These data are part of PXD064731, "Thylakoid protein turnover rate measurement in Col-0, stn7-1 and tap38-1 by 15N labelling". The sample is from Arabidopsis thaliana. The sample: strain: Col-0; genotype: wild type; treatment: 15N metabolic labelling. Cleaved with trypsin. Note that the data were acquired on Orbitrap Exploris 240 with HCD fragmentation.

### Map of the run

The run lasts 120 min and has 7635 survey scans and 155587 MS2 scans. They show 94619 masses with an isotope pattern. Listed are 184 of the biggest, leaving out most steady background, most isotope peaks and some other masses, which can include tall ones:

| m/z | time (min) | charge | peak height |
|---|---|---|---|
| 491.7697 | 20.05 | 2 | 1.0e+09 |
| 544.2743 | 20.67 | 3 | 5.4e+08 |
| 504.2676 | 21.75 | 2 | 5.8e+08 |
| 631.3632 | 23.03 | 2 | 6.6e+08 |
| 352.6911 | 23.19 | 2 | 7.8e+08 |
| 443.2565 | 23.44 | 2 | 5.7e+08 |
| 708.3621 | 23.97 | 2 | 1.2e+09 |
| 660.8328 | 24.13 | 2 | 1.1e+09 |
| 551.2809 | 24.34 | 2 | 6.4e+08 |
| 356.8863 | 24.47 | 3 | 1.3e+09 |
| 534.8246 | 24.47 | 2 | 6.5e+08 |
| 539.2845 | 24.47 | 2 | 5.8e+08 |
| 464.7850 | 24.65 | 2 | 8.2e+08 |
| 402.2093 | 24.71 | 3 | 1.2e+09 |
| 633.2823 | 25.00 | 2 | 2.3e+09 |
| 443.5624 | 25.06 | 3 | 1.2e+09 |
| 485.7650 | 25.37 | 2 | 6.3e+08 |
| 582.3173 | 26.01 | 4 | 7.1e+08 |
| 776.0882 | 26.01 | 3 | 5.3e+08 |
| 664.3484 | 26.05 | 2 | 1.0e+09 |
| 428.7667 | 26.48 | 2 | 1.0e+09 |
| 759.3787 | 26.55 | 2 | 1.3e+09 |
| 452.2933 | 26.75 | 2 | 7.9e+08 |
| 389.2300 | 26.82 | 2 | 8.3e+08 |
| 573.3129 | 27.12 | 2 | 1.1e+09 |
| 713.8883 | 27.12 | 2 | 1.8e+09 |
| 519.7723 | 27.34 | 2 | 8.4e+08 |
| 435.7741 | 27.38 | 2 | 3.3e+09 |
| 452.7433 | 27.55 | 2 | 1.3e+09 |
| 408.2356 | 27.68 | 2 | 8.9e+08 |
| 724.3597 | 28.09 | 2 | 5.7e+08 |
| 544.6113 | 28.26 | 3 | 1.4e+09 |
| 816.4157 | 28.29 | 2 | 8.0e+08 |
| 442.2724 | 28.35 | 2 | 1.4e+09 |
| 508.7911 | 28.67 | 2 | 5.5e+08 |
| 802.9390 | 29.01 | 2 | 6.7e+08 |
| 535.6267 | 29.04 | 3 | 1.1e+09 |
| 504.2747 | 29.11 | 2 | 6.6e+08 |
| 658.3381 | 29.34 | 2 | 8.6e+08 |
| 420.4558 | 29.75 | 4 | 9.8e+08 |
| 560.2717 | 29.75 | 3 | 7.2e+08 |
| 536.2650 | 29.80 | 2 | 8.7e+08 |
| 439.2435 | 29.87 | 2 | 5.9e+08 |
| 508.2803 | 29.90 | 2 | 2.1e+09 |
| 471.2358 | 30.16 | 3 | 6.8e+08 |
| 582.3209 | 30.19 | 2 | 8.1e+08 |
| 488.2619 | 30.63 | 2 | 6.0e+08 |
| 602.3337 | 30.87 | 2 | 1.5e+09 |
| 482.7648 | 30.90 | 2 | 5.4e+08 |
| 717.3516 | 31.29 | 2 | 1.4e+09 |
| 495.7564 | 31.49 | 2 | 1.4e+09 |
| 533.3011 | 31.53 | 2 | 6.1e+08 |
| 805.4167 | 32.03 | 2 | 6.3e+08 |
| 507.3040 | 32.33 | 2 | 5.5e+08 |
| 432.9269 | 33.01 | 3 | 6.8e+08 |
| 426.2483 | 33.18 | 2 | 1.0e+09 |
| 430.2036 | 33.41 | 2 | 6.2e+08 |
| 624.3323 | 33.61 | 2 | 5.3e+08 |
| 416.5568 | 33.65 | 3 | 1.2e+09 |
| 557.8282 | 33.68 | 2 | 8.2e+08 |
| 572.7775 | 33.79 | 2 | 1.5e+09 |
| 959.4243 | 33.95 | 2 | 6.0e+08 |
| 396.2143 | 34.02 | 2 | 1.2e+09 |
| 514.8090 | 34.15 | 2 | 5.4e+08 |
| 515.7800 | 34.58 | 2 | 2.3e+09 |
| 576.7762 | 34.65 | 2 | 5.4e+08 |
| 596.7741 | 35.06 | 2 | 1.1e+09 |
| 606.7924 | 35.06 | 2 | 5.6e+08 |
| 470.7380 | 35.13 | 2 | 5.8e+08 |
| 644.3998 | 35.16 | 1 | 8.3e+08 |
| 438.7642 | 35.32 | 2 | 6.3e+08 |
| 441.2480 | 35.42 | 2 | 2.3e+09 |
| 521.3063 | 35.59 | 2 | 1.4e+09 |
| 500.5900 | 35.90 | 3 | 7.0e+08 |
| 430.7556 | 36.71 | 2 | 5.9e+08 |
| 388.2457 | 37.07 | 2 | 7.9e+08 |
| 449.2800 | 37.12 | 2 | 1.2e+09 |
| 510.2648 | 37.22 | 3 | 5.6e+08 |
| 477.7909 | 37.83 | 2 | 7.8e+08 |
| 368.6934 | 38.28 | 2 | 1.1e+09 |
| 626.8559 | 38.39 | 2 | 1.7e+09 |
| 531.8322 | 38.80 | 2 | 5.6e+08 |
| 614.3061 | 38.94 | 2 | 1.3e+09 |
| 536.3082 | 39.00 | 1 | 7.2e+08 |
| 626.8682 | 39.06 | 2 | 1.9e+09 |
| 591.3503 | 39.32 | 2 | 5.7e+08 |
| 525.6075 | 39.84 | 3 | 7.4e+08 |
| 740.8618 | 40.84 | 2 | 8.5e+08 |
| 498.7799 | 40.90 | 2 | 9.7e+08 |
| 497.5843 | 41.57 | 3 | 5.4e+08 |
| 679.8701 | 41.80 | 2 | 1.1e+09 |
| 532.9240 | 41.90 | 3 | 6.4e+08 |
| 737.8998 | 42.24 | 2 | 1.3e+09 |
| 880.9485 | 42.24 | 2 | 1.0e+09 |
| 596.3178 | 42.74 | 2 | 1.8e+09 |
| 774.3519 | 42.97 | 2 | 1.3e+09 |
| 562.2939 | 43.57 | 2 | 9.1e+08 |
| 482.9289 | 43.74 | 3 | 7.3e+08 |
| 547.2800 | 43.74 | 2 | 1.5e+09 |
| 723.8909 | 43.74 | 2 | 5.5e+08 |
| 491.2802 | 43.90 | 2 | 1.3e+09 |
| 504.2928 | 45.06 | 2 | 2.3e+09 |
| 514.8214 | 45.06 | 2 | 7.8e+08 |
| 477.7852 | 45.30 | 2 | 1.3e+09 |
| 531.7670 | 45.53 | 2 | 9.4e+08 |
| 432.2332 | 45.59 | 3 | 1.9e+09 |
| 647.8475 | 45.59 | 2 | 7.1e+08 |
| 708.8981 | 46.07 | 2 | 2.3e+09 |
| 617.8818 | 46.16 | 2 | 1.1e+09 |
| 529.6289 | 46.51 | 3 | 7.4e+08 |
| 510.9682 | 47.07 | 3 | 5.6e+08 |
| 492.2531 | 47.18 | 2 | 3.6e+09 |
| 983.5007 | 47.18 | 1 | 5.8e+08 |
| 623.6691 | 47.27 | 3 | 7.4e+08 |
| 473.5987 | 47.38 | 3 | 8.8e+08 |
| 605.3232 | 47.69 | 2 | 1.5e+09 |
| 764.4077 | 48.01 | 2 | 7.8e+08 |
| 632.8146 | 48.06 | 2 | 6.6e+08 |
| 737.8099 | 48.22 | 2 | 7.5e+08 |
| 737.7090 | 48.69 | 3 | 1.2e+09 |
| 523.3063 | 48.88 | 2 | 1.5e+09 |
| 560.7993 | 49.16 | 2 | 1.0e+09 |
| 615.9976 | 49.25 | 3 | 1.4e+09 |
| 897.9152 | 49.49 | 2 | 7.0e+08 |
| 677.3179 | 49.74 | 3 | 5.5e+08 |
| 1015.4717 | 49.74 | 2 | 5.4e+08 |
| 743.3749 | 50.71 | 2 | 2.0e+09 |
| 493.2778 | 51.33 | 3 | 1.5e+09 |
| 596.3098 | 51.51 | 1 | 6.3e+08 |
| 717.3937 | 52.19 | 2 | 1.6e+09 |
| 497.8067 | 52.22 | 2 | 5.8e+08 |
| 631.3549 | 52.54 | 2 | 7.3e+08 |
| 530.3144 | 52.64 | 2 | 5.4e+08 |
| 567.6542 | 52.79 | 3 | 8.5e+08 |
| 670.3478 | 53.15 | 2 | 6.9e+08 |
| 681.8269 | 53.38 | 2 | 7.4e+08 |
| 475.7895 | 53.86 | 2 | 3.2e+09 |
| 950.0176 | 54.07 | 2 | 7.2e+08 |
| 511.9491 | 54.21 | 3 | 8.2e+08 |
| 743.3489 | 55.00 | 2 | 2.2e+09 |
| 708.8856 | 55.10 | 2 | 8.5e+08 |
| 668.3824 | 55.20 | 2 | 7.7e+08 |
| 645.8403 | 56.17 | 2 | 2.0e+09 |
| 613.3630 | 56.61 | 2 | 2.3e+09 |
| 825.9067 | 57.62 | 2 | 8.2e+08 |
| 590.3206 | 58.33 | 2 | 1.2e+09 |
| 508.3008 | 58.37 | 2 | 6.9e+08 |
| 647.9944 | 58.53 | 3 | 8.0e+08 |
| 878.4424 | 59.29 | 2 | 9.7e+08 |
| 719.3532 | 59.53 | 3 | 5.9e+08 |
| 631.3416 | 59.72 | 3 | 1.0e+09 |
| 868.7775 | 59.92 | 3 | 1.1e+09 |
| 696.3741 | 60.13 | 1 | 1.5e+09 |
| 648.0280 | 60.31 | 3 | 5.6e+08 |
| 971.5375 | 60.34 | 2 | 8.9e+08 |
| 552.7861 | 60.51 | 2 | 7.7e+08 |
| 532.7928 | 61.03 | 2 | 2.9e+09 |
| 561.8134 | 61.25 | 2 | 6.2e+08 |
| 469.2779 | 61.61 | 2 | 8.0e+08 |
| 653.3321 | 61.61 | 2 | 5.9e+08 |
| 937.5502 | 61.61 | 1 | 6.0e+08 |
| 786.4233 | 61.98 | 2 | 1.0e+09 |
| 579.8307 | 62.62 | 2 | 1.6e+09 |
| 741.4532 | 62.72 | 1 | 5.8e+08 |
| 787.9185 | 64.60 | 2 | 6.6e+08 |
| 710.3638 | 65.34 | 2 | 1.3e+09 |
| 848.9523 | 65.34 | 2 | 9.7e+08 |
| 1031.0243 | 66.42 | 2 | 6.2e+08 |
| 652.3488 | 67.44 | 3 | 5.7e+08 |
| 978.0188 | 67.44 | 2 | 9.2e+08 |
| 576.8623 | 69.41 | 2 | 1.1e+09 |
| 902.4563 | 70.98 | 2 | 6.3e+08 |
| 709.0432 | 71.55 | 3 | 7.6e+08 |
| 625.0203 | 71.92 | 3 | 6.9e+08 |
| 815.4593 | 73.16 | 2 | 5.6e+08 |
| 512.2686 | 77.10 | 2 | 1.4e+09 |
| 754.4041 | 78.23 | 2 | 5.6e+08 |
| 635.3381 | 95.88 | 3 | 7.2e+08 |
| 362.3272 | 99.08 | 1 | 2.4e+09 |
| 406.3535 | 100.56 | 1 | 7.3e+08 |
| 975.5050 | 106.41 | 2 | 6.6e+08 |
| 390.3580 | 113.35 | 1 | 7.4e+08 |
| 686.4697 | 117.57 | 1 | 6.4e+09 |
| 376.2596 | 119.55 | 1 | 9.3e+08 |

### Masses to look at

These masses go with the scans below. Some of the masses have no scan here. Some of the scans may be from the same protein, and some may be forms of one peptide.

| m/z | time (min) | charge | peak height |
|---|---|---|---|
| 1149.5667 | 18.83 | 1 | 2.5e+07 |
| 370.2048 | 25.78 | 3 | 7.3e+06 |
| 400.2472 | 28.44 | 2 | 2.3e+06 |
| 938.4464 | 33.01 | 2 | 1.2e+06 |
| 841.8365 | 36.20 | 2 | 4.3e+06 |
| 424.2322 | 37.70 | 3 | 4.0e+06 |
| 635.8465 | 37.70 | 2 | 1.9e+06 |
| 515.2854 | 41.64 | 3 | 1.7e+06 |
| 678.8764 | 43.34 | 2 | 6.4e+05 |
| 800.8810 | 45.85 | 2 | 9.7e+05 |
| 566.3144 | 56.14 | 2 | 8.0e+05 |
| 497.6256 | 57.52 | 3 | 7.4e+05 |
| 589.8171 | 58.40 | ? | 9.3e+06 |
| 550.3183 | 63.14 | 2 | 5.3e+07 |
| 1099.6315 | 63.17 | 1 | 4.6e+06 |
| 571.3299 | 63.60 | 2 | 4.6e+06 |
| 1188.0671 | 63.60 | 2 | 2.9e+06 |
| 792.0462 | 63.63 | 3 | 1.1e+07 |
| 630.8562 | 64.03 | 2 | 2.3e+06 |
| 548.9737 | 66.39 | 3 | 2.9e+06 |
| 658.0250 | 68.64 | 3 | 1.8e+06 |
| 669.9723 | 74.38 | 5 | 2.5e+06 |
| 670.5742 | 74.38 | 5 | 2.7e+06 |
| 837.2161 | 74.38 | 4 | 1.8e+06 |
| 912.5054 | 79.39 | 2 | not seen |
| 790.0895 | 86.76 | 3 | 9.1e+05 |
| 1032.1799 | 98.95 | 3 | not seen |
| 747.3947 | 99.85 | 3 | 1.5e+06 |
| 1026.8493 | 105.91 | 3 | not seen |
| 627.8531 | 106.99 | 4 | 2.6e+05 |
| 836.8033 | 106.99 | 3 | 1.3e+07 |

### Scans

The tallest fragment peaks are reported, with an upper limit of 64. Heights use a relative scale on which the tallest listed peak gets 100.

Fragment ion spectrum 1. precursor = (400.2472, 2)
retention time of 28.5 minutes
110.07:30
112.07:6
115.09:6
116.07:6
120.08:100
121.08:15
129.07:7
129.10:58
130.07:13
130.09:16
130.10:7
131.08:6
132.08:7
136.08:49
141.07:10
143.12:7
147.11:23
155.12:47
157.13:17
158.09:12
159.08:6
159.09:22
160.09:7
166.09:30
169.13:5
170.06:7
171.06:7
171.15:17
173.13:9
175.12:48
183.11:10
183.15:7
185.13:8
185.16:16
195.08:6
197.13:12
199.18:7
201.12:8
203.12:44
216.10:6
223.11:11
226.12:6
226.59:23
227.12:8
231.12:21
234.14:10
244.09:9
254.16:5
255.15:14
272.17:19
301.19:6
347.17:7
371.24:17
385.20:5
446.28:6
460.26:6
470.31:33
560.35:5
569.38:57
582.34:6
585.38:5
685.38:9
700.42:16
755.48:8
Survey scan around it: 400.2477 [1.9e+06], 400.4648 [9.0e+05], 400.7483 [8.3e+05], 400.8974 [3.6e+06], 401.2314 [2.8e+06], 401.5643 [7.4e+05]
Ion assignments:
y1: 175.12
y2: 272.17
y3: 371.24
y4: 470.31
y5: 569.38
y6: 700.42
b2: 231.12
y1-NH3: 158.09
y2-H2O: 254.16
y2-NH3: 255.15
a2: 203.12
First choice: VMVVVPR, 99%
Protein: Starch synthase 2, chloroplastic/amyloplastic (SS2, Q9MAC8)

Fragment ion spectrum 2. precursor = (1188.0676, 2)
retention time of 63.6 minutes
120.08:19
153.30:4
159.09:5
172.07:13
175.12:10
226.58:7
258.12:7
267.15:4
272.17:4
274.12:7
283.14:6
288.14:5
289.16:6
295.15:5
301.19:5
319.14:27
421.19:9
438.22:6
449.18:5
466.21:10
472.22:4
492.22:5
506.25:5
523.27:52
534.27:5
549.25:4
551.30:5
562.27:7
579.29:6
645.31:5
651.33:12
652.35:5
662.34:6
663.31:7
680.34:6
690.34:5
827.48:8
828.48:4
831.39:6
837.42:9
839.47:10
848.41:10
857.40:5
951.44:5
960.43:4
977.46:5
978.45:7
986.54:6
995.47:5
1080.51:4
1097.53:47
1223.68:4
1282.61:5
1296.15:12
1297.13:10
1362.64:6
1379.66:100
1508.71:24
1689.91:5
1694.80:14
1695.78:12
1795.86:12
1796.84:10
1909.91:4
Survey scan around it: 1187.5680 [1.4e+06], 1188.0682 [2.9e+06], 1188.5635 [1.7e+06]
Ion assignments:
y1: 175.12
y2: 289.16
y4: 523.27
y5: 651.33
y6: 837.42
y8: 1097.53
y10: 1282.61
y11: 1379.66
y11(2+): 690.34
y12: 1508.71
y13: 1694.80
b2: 172.07
b3: 319.14
b4: 466.21
b5: 579.29
b6: 680.34
b8: 995.47
y4-NH3: 506.25
y8-NH3: 1080.51
y11-NH3: 1362.64
b4-NH3: 449.18
b5-NH3: 562.27
b6-H2O: 662.34
b6-NH3: 663.31
b7-H2O: 848.41
b8-H2O: 977.46
b8-NH3: 978.45
a4: 438.22
a5: 551.30
a6: 652.35
int(FF-CO): 267.15
int(PGQ): 283.14
int(TW): 288.14
int(FF): 295.15
immonium F: 120.08
immonium W: 159.09
First choice: GNFFLTWEPGQPYWQPHNR at M+1, 99%
Protein: Photosystem II stability/assembly factor HCF136, chloroplastic (HCF136, O82660)

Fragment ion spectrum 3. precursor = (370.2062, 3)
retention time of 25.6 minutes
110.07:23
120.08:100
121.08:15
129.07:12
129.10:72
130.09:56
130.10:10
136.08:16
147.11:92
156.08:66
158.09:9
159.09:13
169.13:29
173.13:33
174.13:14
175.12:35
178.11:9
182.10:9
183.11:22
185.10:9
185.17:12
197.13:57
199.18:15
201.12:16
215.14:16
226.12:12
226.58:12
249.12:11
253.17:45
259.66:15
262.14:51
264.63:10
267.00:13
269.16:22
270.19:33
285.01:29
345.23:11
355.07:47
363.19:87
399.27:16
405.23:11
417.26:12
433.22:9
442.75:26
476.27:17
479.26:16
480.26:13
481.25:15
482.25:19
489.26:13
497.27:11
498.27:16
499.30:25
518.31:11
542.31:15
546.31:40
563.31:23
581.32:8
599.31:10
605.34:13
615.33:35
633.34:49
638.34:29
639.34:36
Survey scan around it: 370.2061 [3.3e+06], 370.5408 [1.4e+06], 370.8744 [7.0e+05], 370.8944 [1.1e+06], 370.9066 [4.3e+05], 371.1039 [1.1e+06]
Ion assignments:
y1: 147.11
y2: 262.14
y3: 363.19
y3(2+): 182.10
y4: 476.27
y5: 563.31
y8(2+): 498.27
b2: 270.19
b3: 417.26
b4: 546.31
b5: 633.34
y1-H2O: 129.10
y1-NH3: 130.09
y8-H2O(2+): 489.26
b2-NH3: 253.17
b5-H2O: 615.33
a4: 518.31
a5: 605.34
int(SL-CO): 173.13
int(SL-H2O): 183.11
int(LT-H2O): 197.13
int(SL): 201.12
int(LT): 215.14
int(RFE): 433.22
immonium F: 120.08
First choice: IRFESLTDK, 99%
Protein: Heat shock protein 90-2 (HSP90-2, P55737) (or a close relative)

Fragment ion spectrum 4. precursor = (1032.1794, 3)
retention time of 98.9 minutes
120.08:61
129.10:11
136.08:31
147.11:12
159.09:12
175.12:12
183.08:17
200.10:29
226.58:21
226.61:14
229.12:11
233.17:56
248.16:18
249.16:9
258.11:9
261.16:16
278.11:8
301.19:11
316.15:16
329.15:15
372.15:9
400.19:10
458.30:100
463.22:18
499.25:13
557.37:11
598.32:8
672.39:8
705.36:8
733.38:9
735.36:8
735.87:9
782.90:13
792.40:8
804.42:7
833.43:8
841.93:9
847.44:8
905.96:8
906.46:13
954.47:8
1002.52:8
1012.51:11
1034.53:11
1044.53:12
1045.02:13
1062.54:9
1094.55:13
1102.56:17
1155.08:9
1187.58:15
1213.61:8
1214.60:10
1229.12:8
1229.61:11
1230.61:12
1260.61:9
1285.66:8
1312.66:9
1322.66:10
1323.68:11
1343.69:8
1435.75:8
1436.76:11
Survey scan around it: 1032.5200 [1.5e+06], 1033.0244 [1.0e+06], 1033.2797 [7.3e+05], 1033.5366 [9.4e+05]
Ion assignments:
y1: 175.12
y6: 733.38
y7: 804.42
y11: 1322.66
y12: 1435.75
b2: 261.16
b4: 463.22
b6-H2O: 705.36
a2: 233.17
int(ISD): 316.15
immonium F: 120.08
immonium Y: 136.08
immonium W: 159.09
y12 13C: 1436.76
First choice: FISDLFWVGM(+15.99)FYHLYNQLATNTLER, 90%
Protein: Triose phosphate/phosphate translocator TPT, chloroplastic (TPT, Q9ZSR7)

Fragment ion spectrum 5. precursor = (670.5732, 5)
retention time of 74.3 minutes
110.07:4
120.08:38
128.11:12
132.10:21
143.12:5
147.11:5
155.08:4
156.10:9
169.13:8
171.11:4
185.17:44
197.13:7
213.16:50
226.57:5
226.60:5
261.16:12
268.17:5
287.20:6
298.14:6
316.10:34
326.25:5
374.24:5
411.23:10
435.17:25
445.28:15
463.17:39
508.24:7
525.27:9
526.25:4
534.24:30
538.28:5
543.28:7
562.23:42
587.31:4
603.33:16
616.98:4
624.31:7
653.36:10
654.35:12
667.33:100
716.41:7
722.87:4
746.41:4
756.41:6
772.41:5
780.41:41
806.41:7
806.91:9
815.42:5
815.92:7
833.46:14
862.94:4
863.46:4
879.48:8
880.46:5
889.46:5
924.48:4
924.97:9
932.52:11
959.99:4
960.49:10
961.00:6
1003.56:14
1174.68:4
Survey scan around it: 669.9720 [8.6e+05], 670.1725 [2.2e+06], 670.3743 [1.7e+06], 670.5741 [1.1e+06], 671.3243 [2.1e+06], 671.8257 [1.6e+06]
Ion assignments:
y1: 147.11
y6: 746.41
y7: 833.46
y8: 932.52
y9: 1003.56
b2: 213.16
b3: 326.25
a2: 185.17
int(PVA): 268.17
immonium H: 110.07
immonium F: 120.08
First choice: VLIPVAVC(+57.02)HALGHVTSNVSFAAVAVSFTHTIK at M+3, 50%; else VLIPVAVC(+57.02)HALGHVTSN(+0.98)VSFAAVAVSFTHTIK at M+2, 10%
A deamidated peptide is hard to tell from a heavier isotope of the unmodified one.
Protein: Triose phosphate/phosphate translocator TPT, chloroplastic (TPT, Q9ZSR7), if the peptide is right

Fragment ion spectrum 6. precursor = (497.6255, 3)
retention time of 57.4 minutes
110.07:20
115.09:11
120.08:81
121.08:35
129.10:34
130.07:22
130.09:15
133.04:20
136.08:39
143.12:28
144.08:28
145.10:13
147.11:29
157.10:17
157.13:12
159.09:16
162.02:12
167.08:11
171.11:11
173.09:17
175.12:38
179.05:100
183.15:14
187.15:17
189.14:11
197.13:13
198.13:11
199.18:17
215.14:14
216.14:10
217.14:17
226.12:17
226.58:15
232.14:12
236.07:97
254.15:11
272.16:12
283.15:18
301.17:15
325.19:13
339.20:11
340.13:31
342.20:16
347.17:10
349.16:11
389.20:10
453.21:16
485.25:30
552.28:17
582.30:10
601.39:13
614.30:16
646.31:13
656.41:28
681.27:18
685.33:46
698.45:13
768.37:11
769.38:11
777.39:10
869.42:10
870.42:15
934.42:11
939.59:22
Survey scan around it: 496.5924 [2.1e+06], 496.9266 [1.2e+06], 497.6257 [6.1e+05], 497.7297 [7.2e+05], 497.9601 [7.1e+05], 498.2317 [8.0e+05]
Ion assignments:
y1: 147.11
y3(2+): 187.15
y5: 601.39
y8: 939.59
b5: 552.28
b7: 777.39
b7(2+): 389.20
y1-H2O: 129.10
y1-NH3: 130.09
immonium H: 110.07
First choice: VSDHIPQIIDLIK, 90%
Protein: Cysteine--tRNA ligase, chloroplastic/mitochondrial (SYCO, F4IPY2)

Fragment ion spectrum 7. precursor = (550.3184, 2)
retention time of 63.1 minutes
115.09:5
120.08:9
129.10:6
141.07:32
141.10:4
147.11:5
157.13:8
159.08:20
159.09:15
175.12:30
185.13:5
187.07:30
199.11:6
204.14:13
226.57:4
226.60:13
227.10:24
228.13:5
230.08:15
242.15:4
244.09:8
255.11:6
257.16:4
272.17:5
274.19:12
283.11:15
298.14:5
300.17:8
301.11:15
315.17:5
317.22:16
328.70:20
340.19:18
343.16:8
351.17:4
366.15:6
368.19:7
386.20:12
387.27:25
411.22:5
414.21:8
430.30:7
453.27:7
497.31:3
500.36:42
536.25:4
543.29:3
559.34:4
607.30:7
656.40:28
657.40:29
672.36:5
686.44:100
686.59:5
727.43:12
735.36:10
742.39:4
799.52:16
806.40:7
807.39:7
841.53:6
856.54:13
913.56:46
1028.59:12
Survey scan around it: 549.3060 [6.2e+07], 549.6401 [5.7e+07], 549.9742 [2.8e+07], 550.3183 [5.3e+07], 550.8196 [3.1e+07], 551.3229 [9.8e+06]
Ion assignments:
y1: 175.12
y2: 274.19
y3: 387.27
y4: 500.36
y5: 686.44
y6: 799.52
y7: 856.54
y8: 913.56
y9: 1028.59
b2: 187.07
b3: 244.09
b4: 301.11
y2-NH3: 257.16
b4-H2O: 283.11
a2: 159.08
int(GGL): 228.13
int(DGG): 230.08
int(LW-CO): 272.17
int(LW): 300.17
int(DGGL): 343.16
immonium W: 159.09
First choice: ADGGLWLLVR, 99%
Protein: Photosystem II stability/assembly factor HCF136, chloroplastic (HCF136, O82660)

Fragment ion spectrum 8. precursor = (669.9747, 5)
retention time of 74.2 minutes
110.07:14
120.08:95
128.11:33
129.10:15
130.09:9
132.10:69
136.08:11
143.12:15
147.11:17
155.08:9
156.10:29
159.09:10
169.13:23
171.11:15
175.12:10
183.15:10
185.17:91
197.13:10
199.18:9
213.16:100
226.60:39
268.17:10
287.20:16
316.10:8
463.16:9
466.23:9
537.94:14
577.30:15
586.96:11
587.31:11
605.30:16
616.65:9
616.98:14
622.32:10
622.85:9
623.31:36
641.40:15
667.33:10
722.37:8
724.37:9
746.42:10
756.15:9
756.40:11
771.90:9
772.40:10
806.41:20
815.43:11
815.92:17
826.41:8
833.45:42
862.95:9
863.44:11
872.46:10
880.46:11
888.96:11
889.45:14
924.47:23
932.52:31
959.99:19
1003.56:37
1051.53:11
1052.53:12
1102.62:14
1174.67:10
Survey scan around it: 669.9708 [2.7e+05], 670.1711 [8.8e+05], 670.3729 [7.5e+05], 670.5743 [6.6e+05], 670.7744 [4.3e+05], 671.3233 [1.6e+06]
Ion assignments:
y1: 147.11
y6: 746.42
y7: 833.45
y8: 932.52
y9: 1003.56
y10: 1102.62
y12(2+): 622.85
b2: 213.16
y1-H2O: 129.10
y1-NH3: 130.09
y7-H2O: 815.43
a2: 185.17
int(PVA): 268.17
immonium H: 110.07
immonium F: 120.08
First choice: VLIPVAVC(+57.02)HALGHVTSNVSFAAVAVSFTHTIK, 90%
Protein: Triose phosphate/phosphate translocator TPT, chloroplastic (TPT, Q9ZSR7)

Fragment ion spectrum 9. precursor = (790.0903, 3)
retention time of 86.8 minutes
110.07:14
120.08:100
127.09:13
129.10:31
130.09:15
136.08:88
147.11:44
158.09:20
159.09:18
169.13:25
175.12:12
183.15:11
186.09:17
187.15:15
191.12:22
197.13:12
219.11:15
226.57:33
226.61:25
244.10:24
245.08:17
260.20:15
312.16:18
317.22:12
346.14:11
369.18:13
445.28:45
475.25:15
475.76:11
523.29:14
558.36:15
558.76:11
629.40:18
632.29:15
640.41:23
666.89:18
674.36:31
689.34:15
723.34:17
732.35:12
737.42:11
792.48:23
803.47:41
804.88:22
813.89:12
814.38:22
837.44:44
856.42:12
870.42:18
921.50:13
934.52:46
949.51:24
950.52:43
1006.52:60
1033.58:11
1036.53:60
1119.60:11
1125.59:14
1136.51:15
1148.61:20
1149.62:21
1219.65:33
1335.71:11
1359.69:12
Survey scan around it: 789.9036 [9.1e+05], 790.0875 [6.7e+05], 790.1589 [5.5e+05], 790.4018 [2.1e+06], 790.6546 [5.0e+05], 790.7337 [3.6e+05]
Ion assignments:
y1: 147.11
y2: 260.20
y4: 445.28
y5: 558.36
y6: 629.40
y8: 921.50
y9: 1036.53
y10: 1149.62
b6: 640.41
b7: 803.47
b8: 934.52
b9: 1033.58
b10: 1148.61
b11: 1219.65
y1-H2O: 129.10
y1-NH3: 130.09
y15-NH3(2+): 856.42
int(MVD): 346.14
immonium Y: 136.08
First choice: KGIEVLYMVDAIDEYAIGQLK, 99%
Protein: Heat shock protein 90-2 (HSP90-2, P55737) (or a close relative)

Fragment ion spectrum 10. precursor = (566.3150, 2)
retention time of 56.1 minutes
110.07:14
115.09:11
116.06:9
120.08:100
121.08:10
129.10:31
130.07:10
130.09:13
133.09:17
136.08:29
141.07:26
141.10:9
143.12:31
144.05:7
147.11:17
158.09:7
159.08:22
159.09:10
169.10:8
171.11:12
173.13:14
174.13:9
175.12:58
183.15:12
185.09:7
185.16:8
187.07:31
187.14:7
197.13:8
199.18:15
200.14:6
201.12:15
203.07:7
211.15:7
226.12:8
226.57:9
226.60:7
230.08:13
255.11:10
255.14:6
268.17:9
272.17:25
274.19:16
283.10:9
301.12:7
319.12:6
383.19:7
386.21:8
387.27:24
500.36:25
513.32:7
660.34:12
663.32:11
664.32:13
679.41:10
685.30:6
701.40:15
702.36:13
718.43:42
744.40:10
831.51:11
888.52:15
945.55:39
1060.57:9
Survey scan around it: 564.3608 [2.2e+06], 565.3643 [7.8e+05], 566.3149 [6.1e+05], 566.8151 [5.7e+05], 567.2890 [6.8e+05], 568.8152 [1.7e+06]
Compared with scan 7, the neutral mass is about 31.99 Da heavier. Shared peaks include that scan's b2, b4, y1, y2, y3 and y4. Moved by the same mass: that scan's y5 to 718.43, y6 to 831.51, y7 to 888.52, y8 to 945.55, y9 to 1060.57.
Ion assignments:
y1: 175.12
y2: 274.19
y3: 387.27
y4: 500.36
y5: 718.43
y6: 831.51
y7: 888.52
y8: 945.55
y9: 1060.57
b2: 187.07
b4: 301.12
y1-NH3: 158.09
y5-NH3: 701.40
b4-H2O: 283.10
a2: 159.08
int(DGG): 230.08
immonium W: 159.09
First choice: ADGGLW(+31.99)LLVR, 90%
Protein: Photosystem II stability/assembly factor HCF136, chloroplastic (HCF136, O82660)

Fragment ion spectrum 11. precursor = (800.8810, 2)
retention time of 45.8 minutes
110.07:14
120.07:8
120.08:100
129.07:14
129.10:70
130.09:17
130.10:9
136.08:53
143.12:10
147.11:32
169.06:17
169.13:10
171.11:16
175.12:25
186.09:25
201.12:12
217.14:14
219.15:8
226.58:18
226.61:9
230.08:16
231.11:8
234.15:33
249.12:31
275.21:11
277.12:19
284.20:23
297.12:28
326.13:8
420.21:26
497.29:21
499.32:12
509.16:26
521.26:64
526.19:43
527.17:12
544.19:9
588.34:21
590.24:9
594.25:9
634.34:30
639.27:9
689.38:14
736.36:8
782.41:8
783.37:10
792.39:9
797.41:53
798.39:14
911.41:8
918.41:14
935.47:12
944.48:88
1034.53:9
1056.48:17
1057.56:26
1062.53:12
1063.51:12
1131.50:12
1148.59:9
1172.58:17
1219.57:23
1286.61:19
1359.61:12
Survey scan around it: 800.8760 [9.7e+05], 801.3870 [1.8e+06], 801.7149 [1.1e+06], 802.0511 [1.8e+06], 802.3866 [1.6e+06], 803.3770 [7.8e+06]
Ion assignments:
y1: 147.11
y2: 234.15
y4: 420.21
y5: 521.26
y6: 634.34
y7: 797.41
y8: 944.48
y9: 1057.56
y10: 1172.58
y11: 1286.61
y13(2+): 736.36
y1-H2O: 129.10
y1-NH3: 130.09
b2-H2O: 169.06
b3-H2O: 297.12
b5-H2O: 526.19
b5-NH3: 527.17
b6-H2O: 639.27
int(GQ): 186.09
int(ND): 230.08
immonium F: 120.08
immonium Y: 136.08
First choice: EGQNDIFYITGESK, 99%
Protein: Heat shock protein 90-2 (HSP90-2, P55737) (or a close relative)

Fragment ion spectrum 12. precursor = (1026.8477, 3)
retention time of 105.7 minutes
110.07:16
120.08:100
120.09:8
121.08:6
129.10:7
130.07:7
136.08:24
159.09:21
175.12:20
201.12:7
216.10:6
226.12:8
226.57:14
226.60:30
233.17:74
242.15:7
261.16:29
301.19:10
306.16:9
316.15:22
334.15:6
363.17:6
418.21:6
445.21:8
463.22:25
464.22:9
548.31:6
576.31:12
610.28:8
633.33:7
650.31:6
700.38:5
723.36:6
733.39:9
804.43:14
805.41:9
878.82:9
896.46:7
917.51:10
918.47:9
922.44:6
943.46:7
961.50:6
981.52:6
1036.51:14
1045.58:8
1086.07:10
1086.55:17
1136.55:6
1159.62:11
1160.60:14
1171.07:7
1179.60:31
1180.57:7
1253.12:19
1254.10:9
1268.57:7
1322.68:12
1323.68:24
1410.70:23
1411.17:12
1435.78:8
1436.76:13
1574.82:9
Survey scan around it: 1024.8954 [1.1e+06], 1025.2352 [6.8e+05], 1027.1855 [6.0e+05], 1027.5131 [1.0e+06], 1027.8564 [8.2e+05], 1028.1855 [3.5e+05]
Compared with scan 4, the neutral mass is about 16.00 Da lighter. The peaks in common include that scan's b2, b4, y1, y6, y7 and y11.
Ion assignments:
y1: 175.12
y6: 733.39
y7: 804.43
y8: 917.51
y9: 1045.58
y10: 1159.62
y11: 1322.68
y12: 1435.78
b2: 261.16
b4: 463.22
b5: 576.31
b6: 723.36
b4-H2O: 445.21
a2: 233.17
a5: 548.31
int(IS): 201.12
int(TN): 216.10
int(QL): 242.15
int(ISD): 316.15
immonium H: 110.07
immonium F: 120.08
immonium Y: 136.08
immonium W: 159.09
First choice: FISDLFWVGMFYHLYNQLATNTLER, 99%
Protein: Triose phosphate/phosphate translocator TPT, chloroplastic (TPT, Q9ZSR7)

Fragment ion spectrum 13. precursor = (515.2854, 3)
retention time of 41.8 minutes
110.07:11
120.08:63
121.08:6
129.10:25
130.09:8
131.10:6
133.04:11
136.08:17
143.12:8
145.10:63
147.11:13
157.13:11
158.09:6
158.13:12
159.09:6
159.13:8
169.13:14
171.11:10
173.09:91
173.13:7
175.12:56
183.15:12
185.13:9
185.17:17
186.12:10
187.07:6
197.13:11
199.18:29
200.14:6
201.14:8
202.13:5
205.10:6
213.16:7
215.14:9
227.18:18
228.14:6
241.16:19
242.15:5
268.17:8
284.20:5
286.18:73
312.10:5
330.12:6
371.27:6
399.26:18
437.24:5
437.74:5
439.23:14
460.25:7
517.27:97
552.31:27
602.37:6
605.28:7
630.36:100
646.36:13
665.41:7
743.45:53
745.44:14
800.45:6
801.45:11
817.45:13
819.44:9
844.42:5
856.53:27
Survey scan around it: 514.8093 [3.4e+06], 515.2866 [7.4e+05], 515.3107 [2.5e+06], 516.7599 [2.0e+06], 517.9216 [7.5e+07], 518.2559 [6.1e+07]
Ion assignments:
y1: 175.12
y3: 439.23
y4: 552.31
y5: 665.41
b2: 227.18
y1-NH3: 158.09
a2: 199.18
immonium H: 110.07
immonium C(cam): 133.04
immonium Y: 136.08
First choice: LIHALGNC(+57.02)LLTYR, 90%
Protein: Starch synthase 2, chloroplastic/amyloplastic (SS2, Q9MAC8)
Probably co-isolated: TALLLGAVDR, 2+, precursor 514.81. Ions: b2 173.09, b3 286.18, b4 399.26, y4 460.25, y5 517.27, y6 630.36, y7 743.45, y8 856.53

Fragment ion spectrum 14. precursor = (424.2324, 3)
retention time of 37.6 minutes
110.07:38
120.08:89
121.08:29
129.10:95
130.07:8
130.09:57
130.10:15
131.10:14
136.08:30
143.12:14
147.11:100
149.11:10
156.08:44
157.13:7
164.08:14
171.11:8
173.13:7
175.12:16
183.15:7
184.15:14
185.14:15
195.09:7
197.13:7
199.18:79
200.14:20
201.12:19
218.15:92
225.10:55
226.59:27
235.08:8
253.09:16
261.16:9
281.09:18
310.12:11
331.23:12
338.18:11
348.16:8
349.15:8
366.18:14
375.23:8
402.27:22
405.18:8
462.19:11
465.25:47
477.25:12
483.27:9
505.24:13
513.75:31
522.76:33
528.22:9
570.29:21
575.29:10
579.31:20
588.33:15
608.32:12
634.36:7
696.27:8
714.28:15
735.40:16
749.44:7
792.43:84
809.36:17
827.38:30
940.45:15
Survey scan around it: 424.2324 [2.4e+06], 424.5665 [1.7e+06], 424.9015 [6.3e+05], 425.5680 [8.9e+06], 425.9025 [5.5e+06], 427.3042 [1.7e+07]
Ion assignments:
y1: 147.11
y2: 218.15
y3: 331.23
y4: 402.27
y6: 588.33
y7: 735.40
y8: 792.43
y9(2+): 465.25
y10(2+): 522.76
y11(2+): 579.31
b9: 940.45
y1-H2O: 129.10
y1-NH3: 130.09
y2-H2O: 200.14
y2-NH3: 201.12
y10-H2O(2+): 513.75
y11-H2O(2+): 570.29
a2: 199.18
int(HG): 195.09
int(N(+0.98)H-CO): 225.10
int(N(+0.98)H): 253.09
int(N(+0.98)HG): 310.12
int(LN(+0.98)H): 366.18
immonium H: 110.07
immonium F: 120.08
First choice: LLN(+0.98)HGFADAIAK, 99%
Protein: Triose phosphate/phosphate translocator TPT, chloroplastic (TPT, Q9ZSR7)

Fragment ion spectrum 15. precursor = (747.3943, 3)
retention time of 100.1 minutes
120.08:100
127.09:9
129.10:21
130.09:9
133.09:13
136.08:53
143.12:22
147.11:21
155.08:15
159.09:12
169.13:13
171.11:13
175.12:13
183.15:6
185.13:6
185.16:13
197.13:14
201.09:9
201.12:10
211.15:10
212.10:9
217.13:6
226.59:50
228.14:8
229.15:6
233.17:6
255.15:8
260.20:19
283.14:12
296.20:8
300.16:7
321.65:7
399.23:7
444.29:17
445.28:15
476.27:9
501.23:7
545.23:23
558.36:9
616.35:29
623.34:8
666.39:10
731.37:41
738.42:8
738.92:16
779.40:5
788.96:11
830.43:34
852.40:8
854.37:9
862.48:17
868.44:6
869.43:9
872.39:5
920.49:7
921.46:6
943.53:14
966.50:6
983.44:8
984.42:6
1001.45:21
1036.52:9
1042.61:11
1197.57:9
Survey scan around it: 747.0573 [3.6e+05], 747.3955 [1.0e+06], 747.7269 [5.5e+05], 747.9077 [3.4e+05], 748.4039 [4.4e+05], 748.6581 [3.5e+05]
Ion assignments:
y1: 175.12
y4: 444.29
y6: 616.35
y7: 731.37
y8: 830.43
y9: 943.53
y10: 1042.61
b7: 854.37
b8: 1001.45
b10: 1197.57
y6-NH3(2+): 300.16
b8-H2O: 983.44
int(PVV): 296.20
immonium F: 120.08
First choice: MPTFFETFPVVLVDGDGIVR at M+1, 90%
Protein: Photosystem II CP47 reaction center protein (psbB, P56777)

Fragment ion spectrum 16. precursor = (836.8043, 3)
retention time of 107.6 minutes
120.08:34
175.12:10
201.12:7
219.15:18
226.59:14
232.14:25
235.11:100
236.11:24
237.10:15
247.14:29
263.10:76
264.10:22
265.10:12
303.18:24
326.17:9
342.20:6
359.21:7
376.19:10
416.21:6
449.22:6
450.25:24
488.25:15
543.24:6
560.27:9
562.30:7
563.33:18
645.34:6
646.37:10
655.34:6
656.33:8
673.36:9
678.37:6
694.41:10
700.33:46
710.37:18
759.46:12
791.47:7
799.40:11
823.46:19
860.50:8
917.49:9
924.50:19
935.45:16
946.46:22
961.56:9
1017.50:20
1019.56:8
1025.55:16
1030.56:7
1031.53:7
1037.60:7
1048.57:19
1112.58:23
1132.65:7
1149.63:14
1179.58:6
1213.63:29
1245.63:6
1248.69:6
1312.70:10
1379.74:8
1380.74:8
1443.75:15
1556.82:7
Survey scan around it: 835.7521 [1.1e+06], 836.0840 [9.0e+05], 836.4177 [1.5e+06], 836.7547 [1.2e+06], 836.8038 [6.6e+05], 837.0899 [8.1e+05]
Ion assignments:
y1: 175.12
y3: 359.21
y4: 488.25
y6: 700.33
y7: 799.40
y8: 946.46
y9: 1017.50
y11: 1245.63
b2: 247.14
b10: 1037.60
y10-H2O: 1112.58
a2: 219.15
int(PID): 326.17
int(LLD): 342.20
immonium F: 120.08
First choice: VFLPIDPGVVLLDIAFVPDEPSR, 90%
Protein: Photosystem II stability/assembly factor HCF136, chloroplastic (HCF136, O82660)

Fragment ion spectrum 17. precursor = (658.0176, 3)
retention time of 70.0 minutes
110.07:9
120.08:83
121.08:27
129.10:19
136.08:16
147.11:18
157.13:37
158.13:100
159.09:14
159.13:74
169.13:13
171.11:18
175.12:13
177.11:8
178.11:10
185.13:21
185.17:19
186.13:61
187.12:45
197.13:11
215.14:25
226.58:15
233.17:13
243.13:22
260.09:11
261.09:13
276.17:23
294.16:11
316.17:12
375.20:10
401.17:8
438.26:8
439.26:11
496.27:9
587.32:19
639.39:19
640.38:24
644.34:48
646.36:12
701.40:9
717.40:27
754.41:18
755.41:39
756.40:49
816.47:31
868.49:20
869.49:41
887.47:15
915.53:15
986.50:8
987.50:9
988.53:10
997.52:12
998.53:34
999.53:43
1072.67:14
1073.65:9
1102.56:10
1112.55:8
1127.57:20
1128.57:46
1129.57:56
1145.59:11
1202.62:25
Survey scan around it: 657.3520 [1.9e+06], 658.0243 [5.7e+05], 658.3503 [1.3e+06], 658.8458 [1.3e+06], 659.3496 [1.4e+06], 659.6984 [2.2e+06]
Ion assignments: none
First choice: unknown

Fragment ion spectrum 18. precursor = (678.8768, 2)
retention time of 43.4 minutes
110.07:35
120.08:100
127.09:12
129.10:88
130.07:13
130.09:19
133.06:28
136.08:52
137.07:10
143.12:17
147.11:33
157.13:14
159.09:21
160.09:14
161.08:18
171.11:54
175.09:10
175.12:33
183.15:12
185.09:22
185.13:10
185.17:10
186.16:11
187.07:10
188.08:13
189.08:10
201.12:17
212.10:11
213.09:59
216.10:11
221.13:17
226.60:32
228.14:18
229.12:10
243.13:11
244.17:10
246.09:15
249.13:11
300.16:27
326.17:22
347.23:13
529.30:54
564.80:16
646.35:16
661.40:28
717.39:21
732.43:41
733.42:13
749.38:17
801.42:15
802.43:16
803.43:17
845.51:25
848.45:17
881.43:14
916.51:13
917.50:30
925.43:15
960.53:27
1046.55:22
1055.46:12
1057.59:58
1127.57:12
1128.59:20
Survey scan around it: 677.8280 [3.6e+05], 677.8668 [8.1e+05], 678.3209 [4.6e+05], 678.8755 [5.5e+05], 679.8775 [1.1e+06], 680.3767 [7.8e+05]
Ion assignments:
y1: 147.11
y3: 347.23
y7: 732.43
y8: 845.51
y9: 960.53
y10: 1057.59
y10(2+): 529.30
b2: 171.11
b3: 300.16
y1-H2O: 129.10
y1-NH3: 130.09
a2: 143.12
int(PDL): 326.17
First choice: LGEPDLASQVSLK, 99%
Protein: Protein THYLAKOID ASSEMBLY 8, chloroplastic (THA8, Q9LVW6)
Probably co-isolated: ALQESLASELAAR, 2+, precursor 679.87. Ions: y1 175.12, b2 185.13, y6 646.35, y7 717.39, y9 917.50, y10 1046.55

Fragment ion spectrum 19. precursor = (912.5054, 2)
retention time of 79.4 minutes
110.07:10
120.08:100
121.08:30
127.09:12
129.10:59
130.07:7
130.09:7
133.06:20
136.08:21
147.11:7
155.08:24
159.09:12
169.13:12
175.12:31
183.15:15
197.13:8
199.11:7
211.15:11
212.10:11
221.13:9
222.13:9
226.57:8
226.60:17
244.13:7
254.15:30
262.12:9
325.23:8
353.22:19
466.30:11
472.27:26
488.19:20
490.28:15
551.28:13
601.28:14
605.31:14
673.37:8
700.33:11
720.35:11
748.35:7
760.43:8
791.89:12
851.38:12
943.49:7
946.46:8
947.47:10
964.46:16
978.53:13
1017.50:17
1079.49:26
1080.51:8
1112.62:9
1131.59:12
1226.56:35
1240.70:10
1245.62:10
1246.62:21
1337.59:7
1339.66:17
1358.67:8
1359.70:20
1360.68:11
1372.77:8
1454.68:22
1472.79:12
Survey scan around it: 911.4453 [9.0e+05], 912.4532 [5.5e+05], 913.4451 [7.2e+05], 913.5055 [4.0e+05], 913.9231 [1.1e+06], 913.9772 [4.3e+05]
Relative to scan 16, this peptide measures about 684.39 Da lighter. Recurring here: scan 16's y1, y6, y8, y9 and y11.
Ion assignments:
y1: 175.12
y6: 700.33
y8: 946.46
y9: 1017.50
y11: 1245.62
b2: 155.08
b3: 254.15
b4: 353.22
b5: 466.30
a2: 127.09
a4: 325.23
immonium F: 120.08
First choice: PGVVLLDIAFVPDEPSR, 99%
Protein: Photosystem II stability/assembly factor HCF136, chloroplastic (HCF136, O82660)

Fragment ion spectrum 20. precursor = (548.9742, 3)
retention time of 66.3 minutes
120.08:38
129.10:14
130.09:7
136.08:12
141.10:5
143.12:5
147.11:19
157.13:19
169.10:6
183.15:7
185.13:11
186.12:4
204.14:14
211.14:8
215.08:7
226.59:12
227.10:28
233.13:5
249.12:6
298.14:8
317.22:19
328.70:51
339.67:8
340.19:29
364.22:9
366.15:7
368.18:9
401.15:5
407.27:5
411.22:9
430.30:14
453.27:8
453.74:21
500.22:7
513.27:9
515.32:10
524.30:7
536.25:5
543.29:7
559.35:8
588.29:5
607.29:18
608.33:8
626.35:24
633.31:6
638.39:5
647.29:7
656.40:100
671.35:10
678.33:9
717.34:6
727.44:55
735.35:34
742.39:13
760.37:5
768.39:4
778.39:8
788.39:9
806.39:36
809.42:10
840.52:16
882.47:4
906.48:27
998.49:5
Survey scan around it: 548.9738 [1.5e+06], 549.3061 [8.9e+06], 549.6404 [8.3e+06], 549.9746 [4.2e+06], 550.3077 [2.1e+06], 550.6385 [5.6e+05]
Ion assignments:
y1: 147.11
y3: 407.27
y3(2+): 204.14
y7: 809.42
y8: 906.48
y8(2+): 453.74
b2: 211.14
b6: 626.35
y1-H2O: 129.10
y1-NH3: 130.09
a2: 183.15
p-NH3(3+): 543.29
int(PGDM): 401.15
int(PGDMV): 500.22
int(PLSSQ): 513.27
int(PGDMVF): 647.29
immonium F: 120.08
First choice: IPLSSQLPGDMVFIK, 90%
Protein: Photosystem II stability/assembly factor HCF136, chloroplastic (HCF136, O82660)
Probably co-isolated: FAM(+15.99)LGAAGAIAPEILGK, 3+, precursor 549.31. Ions: y3 317.22, b3 366.15, y4 430.30, b5 536.25, y5 559.35, b6 607.29, y6 656.40, b7 678.33, y7 727.44, b8 735.35, b9 806.39, y8 840.52

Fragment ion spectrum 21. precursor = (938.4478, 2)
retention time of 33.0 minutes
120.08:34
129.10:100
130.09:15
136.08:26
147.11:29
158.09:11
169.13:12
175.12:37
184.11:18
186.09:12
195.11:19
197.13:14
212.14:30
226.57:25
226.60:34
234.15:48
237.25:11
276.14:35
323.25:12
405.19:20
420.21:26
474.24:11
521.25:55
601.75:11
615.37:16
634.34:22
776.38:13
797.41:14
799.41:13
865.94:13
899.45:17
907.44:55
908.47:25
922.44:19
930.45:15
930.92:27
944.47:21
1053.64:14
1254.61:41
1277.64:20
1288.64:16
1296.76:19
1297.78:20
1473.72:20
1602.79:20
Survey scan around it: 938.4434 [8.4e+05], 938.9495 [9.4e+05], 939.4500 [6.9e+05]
Against scan 11, this peptide measures about 275.13 Da heavier. The peaks in common include scan 11's y1, y2, y4, y5, y6, y7 and y8.
Ion assignments:
y1: 147.11
y2: 234.15
y4: 420.21
y5: 521.25
y6: 634.34
y7: 797.41
y8: 944.47
b2: 276.14
b3: 405.19
y1-H2O: 129.10
y1-NH3: 130.09
b2-CH4SO: 212.14
immonium F: 120.08
immonium Y: 136.08
First choice: M(+15.99)KEGQNDIFYITGESK, 99%
Protein: Heat shock protein 90-2 (HSP90-2, P55737) (or a close relative)

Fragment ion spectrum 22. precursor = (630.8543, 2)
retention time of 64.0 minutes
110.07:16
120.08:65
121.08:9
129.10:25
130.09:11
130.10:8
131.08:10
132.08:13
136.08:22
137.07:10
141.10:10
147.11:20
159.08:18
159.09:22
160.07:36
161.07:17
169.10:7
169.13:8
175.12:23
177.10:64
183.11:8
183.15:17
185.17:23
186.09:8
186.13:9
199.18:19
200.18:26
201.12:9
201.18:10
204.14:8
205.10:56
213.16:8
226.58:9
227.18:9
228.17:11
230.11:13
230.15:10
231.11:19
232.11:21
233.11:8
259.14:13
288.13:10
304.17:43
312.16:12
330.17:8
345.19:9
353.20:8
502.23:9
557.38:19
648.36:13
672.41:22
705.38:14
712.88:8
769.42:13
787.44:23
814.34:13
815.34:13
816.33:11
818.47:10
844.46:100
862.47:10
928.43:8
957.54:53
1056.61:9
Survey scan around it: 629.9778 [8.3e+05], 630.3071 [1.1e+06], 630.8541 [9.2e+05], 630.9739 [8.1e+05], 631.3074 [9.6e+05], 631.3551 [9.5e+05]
Ion assignments:
y1: 175.12
y5: 557.38
y6: 672.41
y7: 787.44
y8: 844.46
y9: 957.54
y10: 1056.61
b2: 205.10
b3: 304.17
y7-H2O: 769.42
a2: 177.10
int(VL-CO): 185.17
int(LL-CO): 199.18
int(VL): 213.16
int(LL): 227.18
immonium F: 120.08
First choice: GFVLGN(+0.98)DGVLLR, 99%
Protein: Photosystem II stability/assembly factor HCF136, chloroplastic (HCF136, O82660)

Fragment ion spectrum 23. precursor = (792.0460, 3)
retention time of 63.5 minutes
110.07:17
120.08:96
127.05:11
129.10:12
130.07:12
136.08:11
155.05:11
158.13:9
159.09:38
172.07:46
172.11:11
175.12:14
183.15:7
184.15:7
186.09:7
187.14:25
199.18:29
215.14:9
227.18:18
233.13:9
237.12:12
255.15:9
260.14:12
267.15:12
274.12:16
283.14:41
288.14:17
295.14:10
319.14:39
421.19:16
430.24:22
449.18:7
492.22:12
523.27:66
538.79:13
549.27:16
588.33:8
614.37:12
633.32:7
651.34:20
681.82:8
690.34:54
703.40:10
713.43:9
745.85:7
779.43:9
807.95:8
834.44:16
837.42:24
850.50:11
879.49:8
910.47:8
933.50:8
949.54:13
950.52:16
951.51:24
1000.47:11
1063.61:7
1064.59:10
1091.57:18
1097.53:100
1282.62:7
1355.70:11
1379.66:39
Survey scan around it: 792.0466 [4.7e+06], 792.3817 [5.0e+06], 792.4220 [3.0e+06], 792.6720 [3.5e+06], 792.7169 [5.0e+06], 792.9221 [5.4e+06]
Ion assignments:
y1: 175.12
y4: 523.27
y5: 651.34
y6: 837.42
y7: 1000.47
y8: 1097.53
y8(2+): 549.27
y10: 1282.62
y11: 1379.66
y11(2+): 690.34
b2: 172.07
b3: 319.14
y11-NH3(2+): 681.82
y12-H2O(2+): 745.85
b2-NH3: 155.05
b4-NH3: 449.18
int(GQ): 186.09
int(LT-CO): 187.14
int(LT): 215.14
int(TW-CO): 260.14
int(FF-CO): 267.15
int(PGQ): 283.14
int(TW): 288.14
int(FF): 295.14
immonium H: 110.07
immonium F: 120.08
immonium Y: 136.08
immonium W: 159.09
First choice: GNFFLTWEPGQPYWQPHNR, 99%
Protein: Photosystem II stability/assembly factor HCF136, chloroplastic (HCF136, O82660)
Probably co-isolated: LITYGTVMGGLLSEK, 2+, precursor 791.44. Ions: b2 227.18, y7 703.40, y8 834.44, y9 933.50, y11 1091.57, y13 1355.70

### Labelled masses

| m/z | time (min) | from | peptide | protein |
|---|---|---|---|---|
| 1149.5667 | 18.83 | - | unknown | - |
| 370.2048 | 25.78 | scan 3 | IRFESLTDK | HSP90-2 (or a close relative) |
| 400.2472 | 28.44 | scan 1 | VMVVVPR | SS2 |
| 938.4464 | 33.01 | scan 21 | M(+15.99)KEGQNDIFYITGESK | HSP90-2 (or a close relative) |
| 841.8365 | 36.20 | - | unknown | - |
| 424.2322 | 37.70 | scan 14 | LLN(+0.98)HGFADAIAK | TPT |
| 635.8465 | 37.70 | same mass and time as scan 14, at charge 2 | LLN(+0.98)HGFADAIAK | TPT |
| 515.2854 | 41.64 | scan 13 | LIHALGNC(+57.02)LLTYR | SS2 |
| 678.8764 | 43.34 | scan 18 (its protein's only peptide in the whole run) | LGEPDLASQVSLK | THA8 (rests on one peptide) |
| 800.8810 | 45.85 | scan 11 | EGQNDIFYITGESK | HSP90-2 (or a close relative) |
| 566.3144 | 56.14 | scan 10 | ADGGLW(+31.99)LLVR | HCF136 |
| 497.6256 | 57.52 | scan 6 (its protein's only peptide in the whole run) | VSDHIPQIIDLIK | SYCO (rests on one peptide) |
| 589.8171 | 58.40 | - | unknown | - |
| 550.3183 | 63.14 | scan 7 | ADGGLWLLVR | HCF136 |
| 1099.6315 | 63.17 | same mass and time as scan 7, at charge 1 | ADGGLWLLVR | HCF136 |
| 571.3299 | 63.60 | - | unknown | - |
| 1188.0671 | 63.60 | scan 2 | GNFFLTWEPGQPYWQPHNR at M+1 | HCF136 |
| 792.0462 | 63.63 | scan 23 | GNFFLTWEPGQPYWQPHNR | HCF136 |
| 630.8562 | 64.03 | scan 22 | GFVLGN(+0.98)DGVLLR | HCF136 |
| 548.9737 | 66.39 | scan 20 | IPLSSQLPGDMVFIK | HCF136 |
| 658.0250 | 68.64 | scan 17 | unknown | - |
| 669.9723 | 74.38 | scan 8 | VLIPVAVC(+57.02)HALGHVTSNVSFAAVAVSFTHTIK | TPT |
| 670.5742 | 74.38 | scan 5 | VLIPVAVC(+57.02)HALGHVTSNVSFAAVAVSFTHTIK at M+3 (uncertain) | TPT, if the peptide is right |
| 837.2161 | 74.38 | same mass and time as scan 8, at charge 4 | VLIPVAVC(+57.02)HALGHVTSNVSFAAVAVSFTHTIK | TPT |
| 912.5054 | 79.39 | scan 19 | PGVVLLDIAFVPDEPSR | HCF136 |
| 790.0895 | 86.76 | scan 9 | KGIEVLYMVDAIDEYAIGQLK | HSP90-2 (or a close relative) |
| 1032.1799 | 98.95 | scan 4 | FISDLFWVGM(+15.99)FYHLYNQLATNTLER | TPT |
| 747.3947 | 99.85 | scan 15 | MPTFFETFPVVLVDGDGIVR at M+1 | psbB |
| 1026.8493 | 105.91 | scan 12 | FISDLFWVGMFYHLYNQLATNTLER | TPT |
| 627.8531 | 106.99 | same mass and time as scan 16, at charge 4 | VFLPIDPGVVLLDIAFVPDEPSR | HCF136 |
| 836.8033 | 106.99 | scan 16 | VFLPIDPGVVLLDIAFVPDEPSR | HCF136 |

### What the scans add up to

- Scans 1 and 13: 2 peptides of Starch synthase 2, chloroplastic/amyloplastic (SS2, Q9MAC8). These scans cover residues 337-343 and 742-754 of its 792 residues.
- Scans 2, 7, 10, 16, 19, 20, 22 and 23: 6 peptides of Photosystem II stability/assembly factor HCF136, chloroplastic (HCF136, O82660). These scans cover residues 88-110, 179-193, 267-285, 298-307 and 389-400 of its 403 residues.
- Scans 3, 9, 11 and 21: 4 peptides of Heat shock protein 90-2 (HSP90-2, P55737). These scans cover residues 46-54, 455-470 and 485-505 of its 699 residues. Each could also come from a close relative.
- Scans 4, 8, 12 and 14: 3 peptides of Triose phosphate/phosphate translocator TPT, chloroplastic (TPT, Q9ZSR7). These scans cover residues 172-203, 305-316 and 322-346 of its 410 residues. Scan 5 may belong here too.